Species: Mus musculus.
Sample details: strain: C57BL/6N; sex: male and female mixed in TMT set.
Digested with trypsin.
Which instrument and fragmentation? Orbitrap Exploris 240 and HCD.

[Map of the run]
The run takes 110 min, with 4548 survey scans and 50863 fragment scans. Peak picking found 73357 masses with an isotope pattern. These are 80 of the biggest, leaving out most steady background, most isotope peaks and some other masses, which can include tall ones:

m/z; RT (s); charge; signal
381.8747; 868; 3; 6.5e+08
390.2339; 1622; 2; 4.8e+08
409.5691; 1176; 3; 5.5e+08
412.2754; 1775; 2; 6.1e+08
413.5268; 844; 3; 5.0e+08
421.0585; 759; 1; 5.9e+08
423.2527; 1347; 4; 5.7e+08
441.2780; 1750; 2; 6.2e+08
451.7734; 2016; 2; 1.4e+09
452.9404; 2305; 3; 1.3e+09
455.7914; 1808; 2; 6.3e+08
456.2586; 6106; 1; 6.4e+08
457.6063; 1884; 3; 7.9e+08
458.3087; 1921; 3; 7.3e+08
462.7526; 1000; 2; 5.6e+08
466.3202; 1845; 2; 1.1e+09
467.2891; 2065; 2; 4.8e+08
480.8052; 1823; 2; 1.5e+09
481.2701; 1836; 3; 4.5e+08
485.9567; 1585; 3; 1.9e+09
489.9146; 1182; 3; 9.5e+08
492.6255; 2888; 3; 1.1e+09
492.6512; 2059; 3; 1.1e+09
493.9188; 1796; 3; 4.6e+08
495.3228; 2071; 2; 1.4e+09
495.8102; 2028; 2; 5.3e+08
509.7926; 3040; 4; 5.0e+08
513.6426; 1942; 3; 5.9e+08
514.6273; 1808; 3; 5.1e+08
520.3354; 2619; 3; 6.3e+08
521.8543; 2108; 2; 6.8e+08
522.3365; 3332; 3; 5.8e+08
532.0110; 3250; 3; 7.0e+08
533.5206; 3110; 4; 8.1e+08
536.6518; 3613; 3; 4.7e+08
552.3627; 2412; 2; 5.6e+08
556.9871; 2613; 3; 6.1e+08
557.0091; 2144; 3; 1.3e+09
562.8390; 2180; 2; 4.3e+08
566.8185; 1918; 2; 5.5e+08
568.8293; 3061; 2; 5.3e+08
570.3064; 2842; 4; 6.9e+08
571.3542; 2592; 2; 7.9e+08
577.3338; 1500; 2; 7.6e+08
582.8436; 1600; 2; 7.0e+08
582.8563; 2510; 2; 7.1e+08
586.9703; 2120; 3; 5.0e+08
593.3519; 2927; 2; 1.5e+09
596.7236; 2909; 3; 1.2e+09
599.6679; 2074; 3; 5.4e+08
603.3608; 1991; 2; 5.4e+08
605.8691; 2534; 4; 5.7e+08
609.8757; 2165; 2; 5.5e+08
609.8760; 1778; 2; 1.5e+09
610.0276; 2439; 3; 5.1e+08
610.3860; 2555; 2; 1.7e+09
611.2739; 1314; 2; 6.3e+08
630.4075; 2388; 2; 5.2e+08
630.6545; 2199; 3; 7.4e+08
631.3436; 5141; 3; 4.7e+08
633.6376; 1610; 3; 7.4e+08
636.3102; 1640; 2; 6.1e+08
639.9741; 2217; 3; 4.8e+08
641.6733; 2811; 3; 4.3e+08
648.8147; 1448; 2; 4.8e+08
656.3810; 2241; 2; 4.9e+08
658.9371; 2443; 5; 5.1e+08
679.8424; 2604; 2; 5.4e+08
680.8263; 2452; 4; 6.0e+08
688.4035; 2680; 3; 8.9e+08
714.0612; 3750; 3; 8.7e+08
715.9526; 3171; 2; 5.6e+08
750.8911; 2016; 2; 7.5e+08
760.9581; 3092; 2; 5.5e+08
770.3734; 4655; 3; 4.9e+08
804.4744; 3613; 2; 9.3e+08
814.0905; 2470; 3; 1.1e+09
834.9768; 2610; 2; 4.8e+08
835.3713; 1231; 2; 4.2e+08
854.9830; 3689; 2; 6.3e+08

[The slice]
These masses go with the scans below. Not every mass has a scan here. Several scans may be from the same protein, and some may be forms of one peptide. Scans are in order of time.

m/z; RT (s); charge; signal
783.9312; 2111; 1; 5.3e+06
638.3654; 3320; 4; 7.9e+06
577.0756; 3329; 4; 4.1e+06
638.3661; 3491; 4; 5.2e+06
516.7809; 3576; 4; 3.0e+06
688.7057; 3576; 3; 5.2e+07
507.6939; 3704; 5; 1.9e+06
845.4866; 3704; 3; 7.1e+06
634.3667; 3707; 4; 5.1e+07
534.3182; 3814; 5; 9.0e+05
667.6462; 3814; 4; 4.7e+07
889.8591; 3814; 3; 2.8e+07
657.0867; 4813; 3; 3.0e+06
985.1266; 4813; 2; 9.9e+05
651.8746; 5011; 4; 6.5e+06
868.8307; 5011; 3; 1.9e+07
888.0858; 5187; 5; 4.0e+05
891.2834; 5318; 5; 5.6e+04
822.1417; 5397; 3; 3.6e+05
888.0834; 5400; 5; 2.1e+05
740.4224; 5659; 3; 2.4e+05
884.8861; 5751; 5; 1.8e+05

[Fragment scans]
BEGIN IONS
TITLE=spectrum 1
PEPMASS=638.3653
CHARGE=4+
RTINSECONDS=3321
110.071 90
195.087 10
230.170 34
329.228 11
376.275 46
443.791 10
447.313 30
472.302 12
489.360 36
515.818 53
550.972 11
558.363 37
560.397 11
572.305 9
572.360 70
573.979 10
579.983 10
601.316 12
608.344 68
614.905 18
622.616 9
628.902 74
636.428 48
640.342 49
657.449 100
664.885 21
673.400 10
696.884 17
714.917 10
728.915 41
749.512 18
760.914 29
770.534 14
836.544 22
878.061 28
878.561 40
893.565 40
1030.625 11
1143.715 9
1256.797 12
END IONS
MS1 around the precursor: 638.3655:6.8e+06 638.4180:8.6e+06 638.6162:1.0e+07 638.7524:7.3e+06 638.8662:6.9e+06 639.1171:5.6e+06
Ions assigned: 376.275: y1 +K(+229.16), 489.360: y2 +L, 636.428: y3 +F, 749.512: y4 +L, 836.544: y5 +S, 893.565: y6 +G, 1030.625: y7 +H, 515.818: y7^2, 443.791: b4^2, 640.342: b7^2 +M(+15.99)MD, 696.884: b8^2 +L, 760.914: b9^2 +Q, 572.305: b11^3 +HG, 601.316: b12^3 +S, 195.087: int. HG, 110.071: imm. H, 230.170: tag ion
Interpretation: (+229.16)-LK(+229.16)GEM(+15.99)MDLQHGSLFLK(+229.16)
Confidence: 0.55
Runners-up: (+229.16)-LK(+229.16)GEMM(+15.99)DLQHGSLFLK(+229.16) (confidence 0.45)
Likely interfering peptide: (+229.16)-INK(+229.16)ESLLPIAK(+229.16), 3+, precursor 638.42. Ions: 447.313: y2, 560.397: y3, 657.449: y4, 770.534: y5, 1143.715: b6, 1256.797: b7

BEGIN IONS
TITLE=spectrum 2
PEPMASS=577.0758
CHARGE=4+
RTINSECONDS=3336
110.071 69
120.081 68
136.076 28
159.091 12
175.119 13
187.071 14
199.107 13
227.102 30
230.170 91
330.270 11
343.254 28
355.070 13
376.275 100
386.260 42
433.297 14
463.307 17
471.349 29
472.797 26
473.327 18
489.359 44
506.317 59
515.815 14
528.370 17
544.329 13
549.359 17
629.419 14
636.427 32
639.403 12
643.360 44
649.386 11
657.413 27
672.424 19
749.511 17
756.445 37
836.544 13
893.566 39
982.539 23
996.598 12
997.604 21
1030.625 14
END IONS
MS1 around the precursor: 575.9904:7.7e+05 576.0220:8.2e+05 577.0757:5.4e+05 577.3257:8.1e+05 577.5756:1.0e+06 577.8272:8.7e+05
Ions assigned: 376.275: y1 +K(+229.16), 489.359: y2 +L, 636.427: y3 +F, 749.511: y4 +L, 836.544: y5 +S, 893.566: y6 +G, 1030.625: y7 +H, 515.815: y7^2, 471.349: b2 +LK(+229.16), 528.370: b3 +G, 657.413: b4 +E, 639.403: b4-H2O, 629.419: a4, 187.071: int. GE, 544.329: int. K(+229.16)GE, 110.071: imm. H, 120.081: imm. F, 230.170: tag ion
Interpretation: LK(+229.16)GEMMDLQHGSLFLK(+229.16)
Confidence: 0.99

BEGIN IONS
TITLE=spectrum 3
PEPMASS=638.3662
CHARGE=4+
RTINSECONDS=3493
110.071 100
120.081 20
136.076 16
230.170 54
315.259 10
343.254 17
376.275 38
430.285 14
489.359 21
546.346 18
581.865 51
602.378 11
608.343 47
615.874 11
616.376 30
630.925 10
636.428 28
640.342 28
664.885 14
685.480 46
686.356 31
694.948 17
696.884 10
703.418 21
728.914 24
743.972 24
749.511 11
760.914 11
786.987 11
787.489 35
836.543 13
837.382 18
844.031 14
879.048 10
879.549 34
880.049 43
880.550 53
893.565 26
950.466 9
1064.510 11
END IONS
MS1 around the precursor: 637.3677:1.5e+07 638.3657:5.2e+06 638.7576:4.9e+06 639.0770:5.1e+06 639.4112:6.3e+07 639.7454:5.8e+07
Relative to scan 2, this peptide measures about 245.16 Da heavier. The peaks in common include scan 2's y1, y2, y3, y4, y5 and y6.
Ions assigned: 376.275: y1 +K(+229.16), 489.359: y2 +L, 636.428: y3 +F, 749.511: y4 +L, 836.543: y5 +S, 893.565: y6 +G, 343.254: b1 +(+229.16)-L, 640.342: b7^2, 696.884: b8^2 +L, 760.914: b9^2 +Q, 315.259: a1, 110.071: imm. H, 120.081: imm. F, 230.170: tag ion
Interpretation: (+229.16)-LK(+229.16)GEM(+15.99)MDLQHGSLFLK(+229.16)
Confidence: 0.50
Runners-up: (+229.16)-LK(+229.16)GEMM(+15.99)DLQHGSLFLK(+229.16) (confidence 0.45)

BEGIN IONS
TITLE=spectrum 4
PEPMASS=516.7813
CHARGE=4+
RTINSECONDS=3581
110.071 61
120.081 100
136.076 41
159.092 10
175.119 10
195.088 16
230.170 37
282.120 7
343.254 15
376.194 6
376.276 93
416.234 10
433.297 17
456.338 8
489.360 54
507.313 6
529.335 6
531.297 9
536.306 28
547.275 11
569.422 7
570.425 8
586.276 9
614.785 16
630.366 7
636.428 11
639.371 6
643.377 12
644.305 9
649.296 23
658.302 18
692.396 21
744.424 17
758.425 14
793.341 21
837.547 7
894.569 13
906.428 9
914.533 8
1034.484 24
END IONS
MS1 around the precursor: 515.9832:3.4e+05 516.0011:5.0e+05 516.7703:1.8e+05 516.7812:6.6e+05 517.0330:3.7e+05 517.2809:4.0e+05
Relative to scan 2, the neutral mass is about 241.18 Da lighter. Recurring here: that scan's y1, y2 and y3. Moved by the same mass: scan 2's b4 to 416.234 (b2 here).
Ions assigned: 376.276: y1 +K(+229.16), 489.360: y2 +L, 636.428: y3 +F, 416.234: b2 +(+229.16)-GE, 547.275: b3 +M, 793.341: b5 +MD, 906.428: b6 +L, 1034.484: b7 +Q, 586.276: b8^2 +H, 614.785: b9^2 +G, 658.302: b10^2 +S, 649.296: b10-H2O^2, 195.088: int. HG, 282.120: int. HGS, 110.071: imm. H, 120.081: imm. F, 230.170: tag ion
Interpretation: (+229.16)-GEMMDLQHGSLFLK(+229.16)
Confidence: 0.99

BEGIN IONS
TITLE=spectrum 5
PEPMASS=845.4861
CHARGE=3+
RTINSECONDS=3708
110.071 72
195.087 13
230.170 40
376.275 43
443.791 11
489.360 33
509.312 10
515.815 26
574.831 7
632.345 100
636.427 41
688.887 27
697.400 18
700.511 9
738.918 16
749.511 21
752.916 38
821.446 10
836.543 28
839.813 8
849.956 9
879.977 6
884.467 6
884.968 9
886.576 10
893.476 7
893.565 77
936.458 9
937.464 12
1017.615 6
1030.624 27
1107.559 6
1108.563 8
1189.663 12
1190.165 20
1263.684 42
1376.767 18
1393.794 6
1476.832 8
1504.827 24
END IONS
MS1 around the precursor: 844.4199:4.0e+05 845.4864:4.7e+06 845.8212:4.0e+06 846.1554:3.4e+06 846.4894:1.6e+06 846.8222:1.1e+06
Against scan 2, this peptide measures about 229.16 Da heavier. Recurring here: scan 2's y1, y2, y3, y4, y5, y6, y7 and y7^2. Shifted by that mass: scan 2's b2 to 700.511, b4 to 886.576.
Ions assigned: 376.275: y1 +K(+229.16), 489.360: y2 +L, 636.427: y3 +F, 749.511: y4 +L, 836.543: y5 +S, 893.565: y6 +G, 1030.624: y7 +H, 515.815: y7^2, 700.511: b2 +(+229.16)-LK(+229.16), 886.576: b4 +GE, 443.791: b4^2, 1017.615: b5 +M, 509.312: b5^2, 574.831: b6^2 +M, 1263.684: b7 +D, 632.345: b7^2, 1376.767: b8 +L, 688.887: b8^2, 1504.827: b9 +Q, 752.916: b9^2, 821.446: b10^2 +H, 849.956: b11^2 +G, 893.476: b12^2 +S, 884.467: b12-H2O^2, 884.968: b12-NH3^2, 1476.832: a9, 839.813: p-NH3^3, 195.087: int. HG, 110.071: imm. H, 230.170: tag ion
Interpretation: (+229.16)-LK(+229.16)GEMMDLQHGSLFLK(+229.16)
Confidence: 0.99

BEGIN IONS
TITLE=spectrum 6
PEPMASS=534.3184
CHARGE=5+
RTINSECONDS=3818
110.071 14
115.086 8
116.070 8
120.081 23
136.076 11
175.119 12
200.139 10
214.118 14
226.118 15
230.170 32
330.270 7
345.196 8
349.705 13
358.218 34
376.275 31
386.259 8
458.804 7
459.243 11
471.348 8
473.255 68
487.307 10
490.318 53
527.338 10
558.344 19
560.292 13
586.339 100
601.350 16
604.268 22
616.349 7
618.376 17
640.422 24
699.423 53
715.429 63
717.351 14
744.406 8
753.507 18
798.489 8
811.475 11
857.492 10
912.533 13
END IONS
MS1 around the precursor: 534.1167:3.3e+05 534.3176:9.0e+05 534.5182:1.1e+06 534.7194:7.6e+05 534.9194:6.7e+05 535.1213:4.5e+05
Ions assigned: 376.275: y1 +K(+229.16), 490.318: y2 +N, 618.376: y3 +Q, 715.429: y4 +P, 358.218: y4^2, 345.196: b1 +(+229.16)-D, 473.255: b2 +Q, 586.339: b3 +L, 699.423: b4 +I, 798.489: b5 +V, 912.533: b6 +N, 601.350: y3-NH3, 349.705: y4-NH3^2, 558.344: a3, 214.118: int. VN, 226.118: int. PQ, 471.348: int. LK(+229.16), 487.307: int. K(+229.16)E, 616.349: int. K(+229.16)EE, 744.406: int. K(+229.16)EEQ, 230.170: tag ion
Interpretation: (+229.16)-DQLIVNLLK(+229.16)EEQAPQNK(+229.16)
Confidence: 0.99

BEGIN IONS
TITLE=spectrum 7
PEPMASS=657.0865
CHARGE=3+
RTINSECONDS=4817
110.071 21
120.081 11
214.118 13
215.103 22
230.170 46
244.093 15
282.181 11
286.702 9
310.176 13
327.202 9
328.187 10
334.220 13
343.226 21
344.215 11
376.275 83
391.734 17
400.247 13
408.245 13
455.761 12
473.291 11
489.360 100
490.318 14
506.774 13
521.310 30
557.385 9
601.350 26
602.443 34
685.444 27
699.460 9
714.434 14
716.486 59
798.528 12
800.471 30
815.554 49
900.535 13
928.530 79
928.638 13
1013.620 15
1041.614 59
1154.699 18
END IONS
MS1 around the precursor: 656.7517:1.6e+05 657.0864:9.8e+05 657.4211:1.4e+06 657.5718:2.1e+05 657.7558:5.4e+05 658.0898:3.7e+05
Ions assigned: 376.275: y1 +K(+229.16), 489.360: y2 +L, 602.443: y3 +L, 716.486: y4 +N, 815.554: y5 +V, 928.638: y6 +I, 215.103: b2 +(+42.01)-AT, 328.187: b3 +L, 685.444: b4 +K(+229.16), 343.226: b4^2, 800.471: b5 +D, 928.530: b6 +Q, 1041.614: b7 +L, 521.310: b7^2, 1154.699: b8 +I, 699.460: y4-NH3, 798.528: y5-NH3, 310.176: b3-H2O, 334.220: b4-H2O^2, 391.734: b5-H2O^2, 455.761: b6-H2O^2, 900.535: a6, 1013.620: a7, 214.118: int. VN, 244.093: int. DQ, 327.202: int. IVN, 473.291: int. K(+229.16)D, 601.350: int. K(+229.16)DQ, 714.434: int. LK(+229.16)DQ, 230.170: tag ion
Interpretation: (+42.01)-ATLK(+229.16)DQLIVNLLK(+229.16)
Confidence: 0.99

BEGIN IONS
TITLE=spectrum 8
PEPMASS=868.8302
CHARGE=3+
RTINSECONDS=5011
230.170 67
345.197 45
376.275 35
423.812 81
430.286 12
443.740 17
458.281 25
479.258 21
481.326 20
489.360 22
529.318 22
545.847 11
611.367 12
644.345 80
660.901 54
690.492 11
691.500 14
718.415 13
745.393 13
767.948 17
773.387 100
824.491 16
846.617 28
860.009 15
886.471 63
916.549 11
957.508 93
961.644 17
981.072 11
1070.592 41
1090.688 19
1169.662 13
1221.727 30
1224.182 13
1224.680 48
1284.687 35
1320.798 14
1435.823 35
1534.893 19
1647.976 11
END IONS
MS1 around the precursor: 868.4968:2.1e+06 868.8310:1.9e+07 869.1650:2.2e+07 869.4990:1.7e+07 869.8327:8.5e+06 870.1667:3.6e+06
Ions assigned: 376.275: y1 +K(+229.16), 489.360: y2 +L, 846.617: y3 +K(+229.16), 423.812: y3^2, 961.644: y4 +D, 481.326: y4^2, 1090.688: y5 +E, 545.847: y5^2, 1221.727: y6 +M, 611.367: y6^2, 1320.798: y7 +V, 660.901: y7^2, 1435.823: y8 +D, 718.415: y8^2, 1534.893: y9 +V, 767.948: y9^2, 1647.976: y10 +L, 824.491: y10^2, 860.009: y11^2 +A, 916.549: y12^2 +L, 981.072: y13^2 +E, 345.197: b1 +(+229.16)-D, 458.281: b2 +L, 529.318: b3 +A, 644.345: b4 +D, 773.387: b5 +E, 886.471: b6 +L, 957.508: b7 +A, 1070.592: b8 +L, 1169.662: b9 +V, 1284.687: b10 +D, 430.286: a2, 745.393: a5, 230.170: tag ion
Interpretation: (+229.16)-DLADELALVDVMEDK(+229.16)LK(+229.16)
Confidence: 0.99

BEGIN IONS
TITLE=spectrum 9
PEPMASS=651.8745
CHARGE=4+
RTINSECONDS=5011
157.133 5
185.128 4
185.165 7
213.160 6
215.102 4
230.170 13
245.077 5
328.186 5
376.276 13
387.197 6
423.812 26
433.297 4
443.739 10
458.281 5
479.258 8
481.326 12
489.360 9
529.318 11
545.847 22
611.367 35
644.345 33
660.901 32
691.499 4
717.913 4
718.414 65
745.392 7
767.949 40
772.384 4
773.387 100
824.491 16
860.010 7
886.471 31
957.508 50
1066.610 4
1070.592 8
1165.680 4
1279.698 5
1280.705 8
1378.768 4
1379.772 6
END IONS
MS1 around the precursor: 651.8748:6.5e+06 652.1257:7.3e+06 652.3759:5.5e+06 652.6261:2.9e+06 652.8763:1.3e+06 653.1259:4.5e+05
The same neutral mass as scan 8, in a different charge state and at about the same time. Recurring here: scan 8's y4^2, y5^2, y6^2, y7^2, y8^2, y9^2, y10^2 and y11^2.
Ions assigned: 376.276: y1 +K(+229.16), 489.360: y2 +L, 423.812: y3^2 +K(+229.16), 481.326: y4^2 +D, 545.847: y5^2 +E, 611.367: y6^2 +M, 660.901: y7^2 +V, 718.414: y8^2 +D, 767.949: y9^2 +V, 824.491: y10^2 +L, 860.010: y11^2 +A, 458.281: b2 +(+229.16)-DL, 529.318: b3 +A, 644.345: b4 +D, 773.387: b5 +E, 886.471: b6 +L, 957.508: b7 +A, 1070.592: b8 +L, 745.392: a5, 157.133: int. LA-CO, 185.128: int. LA, 185.165: int. LV-CO, 213.160: int. LV, 215.102: int. VD, 245.077: int. DE, 328.186: int. LVD, 230.170: tag ion
Interpretation: (+229.16)-DLADELALVDVMEDK(+229.16)LK(+229.16)
Confidence: 0.99

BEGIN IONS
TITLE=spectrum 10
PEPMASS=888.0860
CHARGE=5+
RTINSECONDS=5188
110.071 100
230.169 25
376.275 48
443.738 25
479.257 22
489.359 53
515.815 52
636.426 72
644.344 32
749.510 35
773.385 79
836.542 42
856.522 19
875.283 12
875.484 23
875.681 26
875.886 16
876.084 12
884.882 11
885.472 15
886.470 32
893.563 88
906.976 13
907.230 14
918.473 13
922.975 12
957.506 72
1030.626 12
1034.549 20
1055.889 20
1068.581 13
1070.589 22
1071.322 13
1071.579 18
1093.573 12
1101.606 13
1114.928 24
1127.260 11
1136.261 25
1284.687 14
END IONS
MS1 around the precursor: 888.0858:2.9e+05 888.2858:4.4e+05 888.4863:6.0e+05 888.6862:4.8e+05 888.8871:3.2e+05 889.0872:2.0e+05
Ions assigned: 376.275: y1 +K(+229.16), 489.359: y2 +L, 636.426: y3 +F, 749.510: y4 +L, 836.542: y5 +S, 893.563: y6 +G, 1030.626: y7 +H, 515.815: y7^2, 644.344: b4, 773.385: b5 +E, 886.470: b6 +L, 957.506: b7 +A, 1070.589: b8 +L, 1284.687: b10 +VD, 1055.889: b22^3, 1093.573: b23^3 +L, 1136.261: b24^3 +Q, 875.283: p-CH4SO^5, 110.071: imm. H, 230.169: tag ion, 875.484: p-CH4SO^5+i, 875.681: p-CH4SO^5+2i, 875.886: p-CH4SO^5+3i
Interpretation: (+229.16)-DLADELALVDVM(+15.99)EDK(+229.16)LK(+229.16)GEMMDLQHGSLFLK(+229.16)
Confidence: 0.35
Runners-up: (+229.16)-DLADELALVDVMEDK(+229.16)LK(+229.16)GEMM(+15.99)DLQHGSLFLK(+229.16) (confidence 0.30); (+229.16)-DLADELALVDVMEDK(+229.16)LK(+229.16)GEM(+15.99)MDLQHGSLFLK(+229.16) (confidence 0.30)

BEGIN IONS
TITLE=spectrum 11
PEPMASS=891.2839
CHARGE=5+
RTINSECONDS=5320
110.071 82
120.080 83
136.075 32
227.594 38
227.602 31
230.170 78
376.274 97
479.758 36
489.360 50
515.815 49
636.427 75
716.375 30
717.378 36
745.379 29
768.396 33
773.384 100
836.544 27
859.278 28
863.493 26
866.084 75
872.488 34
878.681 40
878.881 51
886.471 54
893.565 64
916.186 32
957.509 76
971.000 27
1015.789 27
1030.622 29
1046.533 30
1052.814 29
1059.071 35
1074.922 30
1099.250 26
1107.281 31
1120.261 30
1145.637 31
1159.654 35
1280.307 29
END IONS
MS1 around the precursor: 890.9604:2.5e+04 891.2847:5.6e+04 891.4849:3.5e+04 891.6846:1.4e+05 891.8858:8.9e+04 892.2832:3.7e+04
Ions assigned: 376.274: y1 +K(+229.16), 489.360: y2 +L, 636.427: y3 +F, 836.544: y5 +SL, 893.565: y6 +G, 1030.622: y7 +H, 515.815: y7^2, 773.384: b5, 886.471: b6 +L, 957.509: b7 +A, 110.071: imm. H, 120.080: imm. F, 230.170: tag ion
Interpretation: (+229.16)-DLADELALVDVM(+15.99)EDK(+229.16)LK(+229.16)GEMM(+15.99)DLQHGSLFLK(+229.16)
Confidence: 0.35
Runners-up: (+229.16)-DLADELALVDVM(+15.99)EDK(+229.16)LK(+229.16)GEM(+15.99)MDLQHGSLFLK(+229.16) (confidence 0.30); (+229.16)-DLADELALVDVMEDK(+229.16)LK(+229.16)GEM(+15.99)M(+15.99)DLQHGSLFLK(+229.16) (confidence 0.25)

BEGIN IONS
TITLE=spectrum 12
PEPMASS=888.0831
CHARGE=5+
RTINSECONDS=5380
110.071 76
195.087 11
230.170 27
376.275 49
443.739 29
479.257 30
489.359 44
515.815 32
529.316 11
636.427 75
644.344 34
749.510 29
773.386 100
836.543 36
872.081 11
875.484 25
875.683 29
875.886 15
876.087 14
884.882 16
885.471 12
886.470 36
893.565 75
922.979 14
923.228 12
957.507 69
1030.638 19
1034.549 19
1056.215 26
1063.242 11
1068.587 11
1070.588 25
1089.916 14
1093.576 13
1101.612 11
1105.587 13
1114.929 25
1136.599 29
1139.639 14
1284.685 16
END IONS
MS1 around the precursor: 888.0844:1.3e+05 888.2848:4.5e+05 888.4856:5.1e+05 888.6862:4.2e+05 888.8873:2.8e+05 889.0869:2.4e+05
Ions assigned: 376.275: y1 +K(+229.16), 489.359: y2 +L, 636.427: y3 +F, 749.510: y4 +L, 836.543: y5 +S, 893.565: y6 +G, 515.815: y7^2 +H, 1089.916: y22^3, 529.316: b3 +(+229.16)-DLA, 644.344: b4 +D, 773.386: b5 +E, 886.470: b6 +L, 957.507: b7 +A, 1070.588: b8 +L, 1284.685: b10 +VD, 1093.576: b23^3, 195.087: int. HG, 110.071: imm. H, 230.170: tag ion
Interpretation: (+229.16)-DLADELALVDVM(+15.99)EDK(+229.16)LK(+229.16)GEMMDLQHGSLFLK(+229.16)
Confidence: 0.35
Runners-up: (+229.16)-DLADELALVDVMEDK(+229.16)LK(+229.16)GEMM(+15.99)DLQHGSLFLK(+229.16) (confidence 0.30); (+229.16)-DLADELALVDVMEDK(+229.16)LK(+229.16)GEM(+15.99)MDLQHGSLFLK(+229.16) (confidence 0.30)

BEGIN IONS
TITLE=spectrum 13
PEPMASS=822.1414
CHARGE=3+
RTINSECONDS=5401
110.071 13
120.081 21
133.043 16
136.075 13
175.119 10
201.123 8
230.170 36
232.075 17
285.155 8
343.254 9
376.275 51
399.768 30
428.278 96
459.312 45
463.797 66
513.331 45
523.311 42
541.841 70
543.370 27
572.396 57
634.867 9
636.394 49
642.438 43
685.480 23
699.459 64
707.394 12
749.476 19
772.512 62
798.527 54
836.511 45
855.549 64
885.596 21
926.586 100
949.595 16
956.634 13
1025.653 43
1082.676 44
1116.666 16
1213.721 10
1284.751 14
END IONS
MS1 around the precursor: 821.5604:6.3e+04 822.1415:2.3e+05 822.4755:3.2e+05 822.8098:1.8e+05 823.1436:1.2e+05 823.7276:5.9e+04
Ions assigned: 376.275: y1 +K(+229.16), 523.311: y2 +M(+15.99), 636.394: y3 +L, 749.476: y4 +I, 836.511: y5 +S, 949.595: y6 +I, 343.254: b1 +(+229.16)-I, 543.370: b3 +TV, 642.438: b4 +V, 699.459: b5 +G, 798.527: b6 +V, 855.549: b7 +G, 926.586: b8 +A, 1025.653: b9 +V, 1082.676: b10 +G, 1213.721: b11 +M, 1284.751: b12 +A, 459.312: y2-CH4SO, 572.396: y3-CH4SO, 685.480: y4-CH4SO, 772.512: y5-CH4SO, 885.596: y6-CH4SO, 956.634: y7-CH4SO, 1116.666: y8-CH4SO, 201.123: int. TV, 232.075: int. AC(+57.02), 285.155: int. GVGA, 133.043: imm. C(cam), 230.170: tag ion
Interpretation: (+229.16)-ITVVGVGAVGMAC(+57.02)AISILM(+15.99)K(+229.16)
Confidence: 0.99

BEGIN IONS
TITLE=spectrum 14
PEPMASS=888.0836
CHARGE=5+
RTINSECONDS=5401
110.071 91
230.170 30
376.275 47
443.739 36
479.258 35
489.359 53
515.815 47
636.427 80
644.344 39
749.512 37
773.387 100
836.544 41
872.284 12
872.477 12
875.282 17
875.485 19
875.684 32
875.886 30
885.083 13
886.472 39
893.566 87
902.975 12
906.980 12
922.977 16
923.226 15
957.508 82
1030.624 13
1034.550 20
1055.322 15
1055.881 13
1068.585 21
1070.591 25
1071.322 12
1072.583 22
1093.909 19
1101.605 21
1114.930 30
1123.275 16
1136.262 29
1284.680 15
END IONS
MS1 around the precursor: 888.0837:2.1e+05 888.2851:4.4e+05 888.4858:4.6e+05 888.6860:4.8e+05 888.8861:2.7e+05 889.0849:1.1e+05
Ions assigned: 376.275: y1 +K(+229.16), 489.359: y2 +L, 636.427: y3 +F, 749.512: y4 +L, 836.544: y5 +S, 893.566: y6 +G, 1030.624: y7 +H, 515.815: y7^2, 644.344: b4, 773.387: b5 +E, 886.472: b6 +L, 957.508: b7 +A, 1070.591: b8 +L, 1284.680: b10 +VD, 1055.881: b22^3, 1136.262: b24^3 +LQ, 875.282: p-CH4SO^5, 110.071: imm. H, 230.170: tag ion, 875.485: p-CH4SO^5+i, 875.684: p-CH4SO^5+2i, 875.886: p-CH4SO^5+3i
Interpretation: (+229.16)-DLADELALVDVM(+15.99)EDK(+229.16)LK(+229.16)GEMMDLQHGSLFLK(+229.16)
Confidence: 0.30
Runners-up: (+229.16)-DLADELALVDVMEDK(+229.16)LK(+229.16)GEMM(+15.99)DLQHGSLFLK(+229.16) (confidence 0.30); (+229.16)-DLADELALVDVMEDK(+229.16)LK(+229.16)GEM(+15.99)MDLQHGSLFLK(+229.16) (confidence 0.30)

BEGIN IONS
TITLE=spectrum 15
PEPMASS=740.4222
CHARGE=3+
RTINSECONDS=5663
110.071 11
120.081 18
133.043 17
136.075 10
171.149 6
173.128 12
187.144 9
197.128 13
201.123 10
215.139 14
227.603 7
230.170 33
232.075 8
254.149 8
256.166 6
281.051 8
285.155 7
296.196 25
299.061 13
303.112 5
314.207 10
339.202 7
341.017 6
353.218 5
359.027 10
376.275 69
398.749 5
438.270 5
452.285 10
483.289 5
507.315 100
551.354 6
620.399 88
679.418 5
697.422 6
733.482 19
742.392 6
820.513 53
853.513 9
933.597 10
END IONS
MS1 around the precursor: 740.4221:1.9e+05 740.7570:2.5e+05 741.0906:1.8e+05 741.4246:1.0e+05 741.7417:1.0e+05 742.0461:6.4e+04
Ions assigned: 376.275: y1 +K(+229.16), 507.315: y2 +M, 620.399: y3 +L, 733.482: y4 +I, 820.513: y5 +S, 933.597: y6 +I, 215.139: b2 +IT, 314.207: b3 +V, 697.422: b8, 853.513: b10 +VG, 197.128: b2-H2O, 296.196: b3-H2O, 452.285: b5-H2O, 551.354: b6-H2O, 679.418: b8-H2O, 187.144: a2, 173.128: int. TV-CO, 201.123: int. TV, 232.075: int. AC(+57.02), 256.166: int. VVG, 285.155: int. GVGA, 303.112: int. AC(+57.02)A, 133.043: imm. C(cam), 230.170: tag ion
Interpretation: ITVVGVGAVGMAC(+57.02)AISILMK(+229.16)
Confidence: 0.99

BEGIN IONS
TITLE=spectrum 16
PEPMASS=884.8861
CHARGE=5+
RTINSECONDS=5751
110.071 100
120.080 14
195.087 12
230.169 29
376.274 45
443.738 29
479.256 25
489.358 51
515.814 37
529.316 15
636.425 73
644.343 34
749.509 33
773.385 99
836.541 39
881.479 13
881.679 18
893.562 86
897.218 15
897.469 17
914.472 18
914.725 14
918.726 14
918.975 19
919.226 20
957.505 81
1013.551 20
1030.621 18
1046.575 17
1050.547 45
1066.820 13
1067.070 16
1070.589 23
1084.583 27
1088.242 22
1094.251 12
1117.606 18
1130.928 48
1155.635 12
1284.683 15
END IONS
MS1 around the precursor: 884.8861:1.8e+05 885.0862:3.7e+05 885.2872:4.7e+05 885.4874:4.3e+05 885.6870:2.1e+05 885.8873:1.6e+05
Compared with scan 9, the neutral mass is about 1815.93 Da heavier. Shared peaks include scan 9's b3, b4, b5, b7, b8, y1 and y2.
Ions assigned: 376.274: y1 +K(+229.16), 489.358: y2 +L, 636.425: y3 +F, 749.509: y4 +L, 836.541: y5 +S, 893.562: y6 +G, 1030.621: y7 +H, 515.814: y7^2, 1084.583: y22^3, 1117.606: y23^3 +V, 529.316: b3 +(+229.16)-DLA, 644.343: b4 +D, 773.385: b5 +E, 957.505: b7 +LA, 1070.589: b8 +L, 1284.683: b10 +VD, 1050.547: b22^3, 1088.242: b23^3 +L, 1130.928: b24^3 +Q, 881.479: p-NH3^5, 195.087: int. HG, 110.071: imm. H, 120.080: imm. F, 230.169: tag ion, 881.679: p-NH3^5+i
Interpretation: (+229.16)-DLADELALVDVMEDK(+229.16)LK(+229.16)GEMMDLQHGSLFLK(+229.16)
Confidence: 0.99

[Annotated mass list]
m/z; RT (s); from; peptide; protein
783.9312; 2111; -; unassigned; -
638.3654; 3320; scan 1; (+229.16)-LK(+229.16)GEM(+15.99)MDLQHGSLFLK(+229.16) (site uncertain); Ldha
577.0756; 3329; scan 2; LK(+229.16)GEMMDLQHGSLFLK(+229.16); Ldha
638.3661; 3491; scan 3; (+229.16)-LK(+229.16)GEM(+15.99)MDLQHGSLFLK(+229.16) (site uncertain); Ldha
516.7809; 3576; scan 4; (+229.16)-GEMMDLQHGSLFLK(+229.16); Ldha
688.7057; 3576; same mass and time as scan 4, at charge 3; (+229.16)-GEMMDLQHGSLFLK(+229.16); Ldha
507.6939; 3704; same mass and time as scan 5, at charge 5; (+229.16)-LK(+229.16)GEMMDLQHGSLFLK(+229.16); Ldha
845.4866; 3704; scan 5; (+229.16)-LK(+229.16)GEMMDLQHGSLFLK(+229.16); Ldha
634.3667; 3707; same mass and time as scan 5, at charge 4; (+229.16)-LK(+229.16)GEMMDLQHGSLFLK(+229.16); Ldha
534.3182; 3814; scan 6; (+229.16)-DQLIVNLLK(+229.16)EEQAPQNK(+229.16); Ldha
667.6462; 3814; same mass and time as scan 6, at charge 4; (+229.16)-DQLIVNLLK(+229.16)EEQAPQNK(+229.16); Ldha
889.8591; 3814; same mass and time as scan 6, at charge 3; (+229.16)-DQLIVNLLK(+229.16)EEQAPQNK(+229.16); Ldha
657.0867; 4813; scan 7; (+42.01)-ATLK(+229.16)DQLIVNLLK(+229.16); Ldha
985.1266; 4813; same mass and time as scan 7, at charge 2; (+42.01)-ATLK(+229.16)DQLIVNLLK(+229.16); Ldha
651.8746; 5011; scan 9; (+229.16)-DLADELALVDVMEDK(+229.16)LK(+229.16); Ldha
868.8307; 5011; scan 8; (+229.16)-DLADELALVDVMEDK(+229.16)LK(+229.16); Ldha
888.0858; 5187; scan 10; (+229.16)-DLADELALVDVM(+15.99)EDK(+229.16)LK(+229.16)GEMMDLQHGSLFLK(+229.16) (site uncertain); Ldha
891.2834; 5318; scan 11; (+229.16)-DLADELALVDVM(+15.99)EDK(+229.16)LK(+229.16)GEMM(+15.99)DLQHGSLFLK(+229.16) (site uncertain); Ldha
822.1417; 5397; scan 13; (+229.16)-ITVVGVGAVGMAC(+57.02)AISILM(+15.99)K(+229.16); Ldha
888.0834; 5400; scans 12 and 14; (+229.16)-DLADELALVDVM(+15.99)EDK(+229.16)LK(+229.16)GEMMDLQHGSLFLK(+229.16) (site uncertain); Ldha
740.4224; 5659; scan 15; ITVVGVGAVGMAC(+57.02)AISILMK(+229.16); Ldha
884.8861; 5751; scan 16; (+229.16)-DLADELALVDVMEDK(+229.16)LK(+229.16)GEMMDLQHGSLFLK(+229.16); Ldha

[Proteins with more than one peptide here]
- Scans 1, 2, 3, 4, 5, 6, 7, 8, 9, 10, 11, 12, 13, 14, 15 and 16: 7 peptides of L-lactate dehydrogenase A chain (Ldha, P06151). These scans cover residues 2-73 of its 332 residues.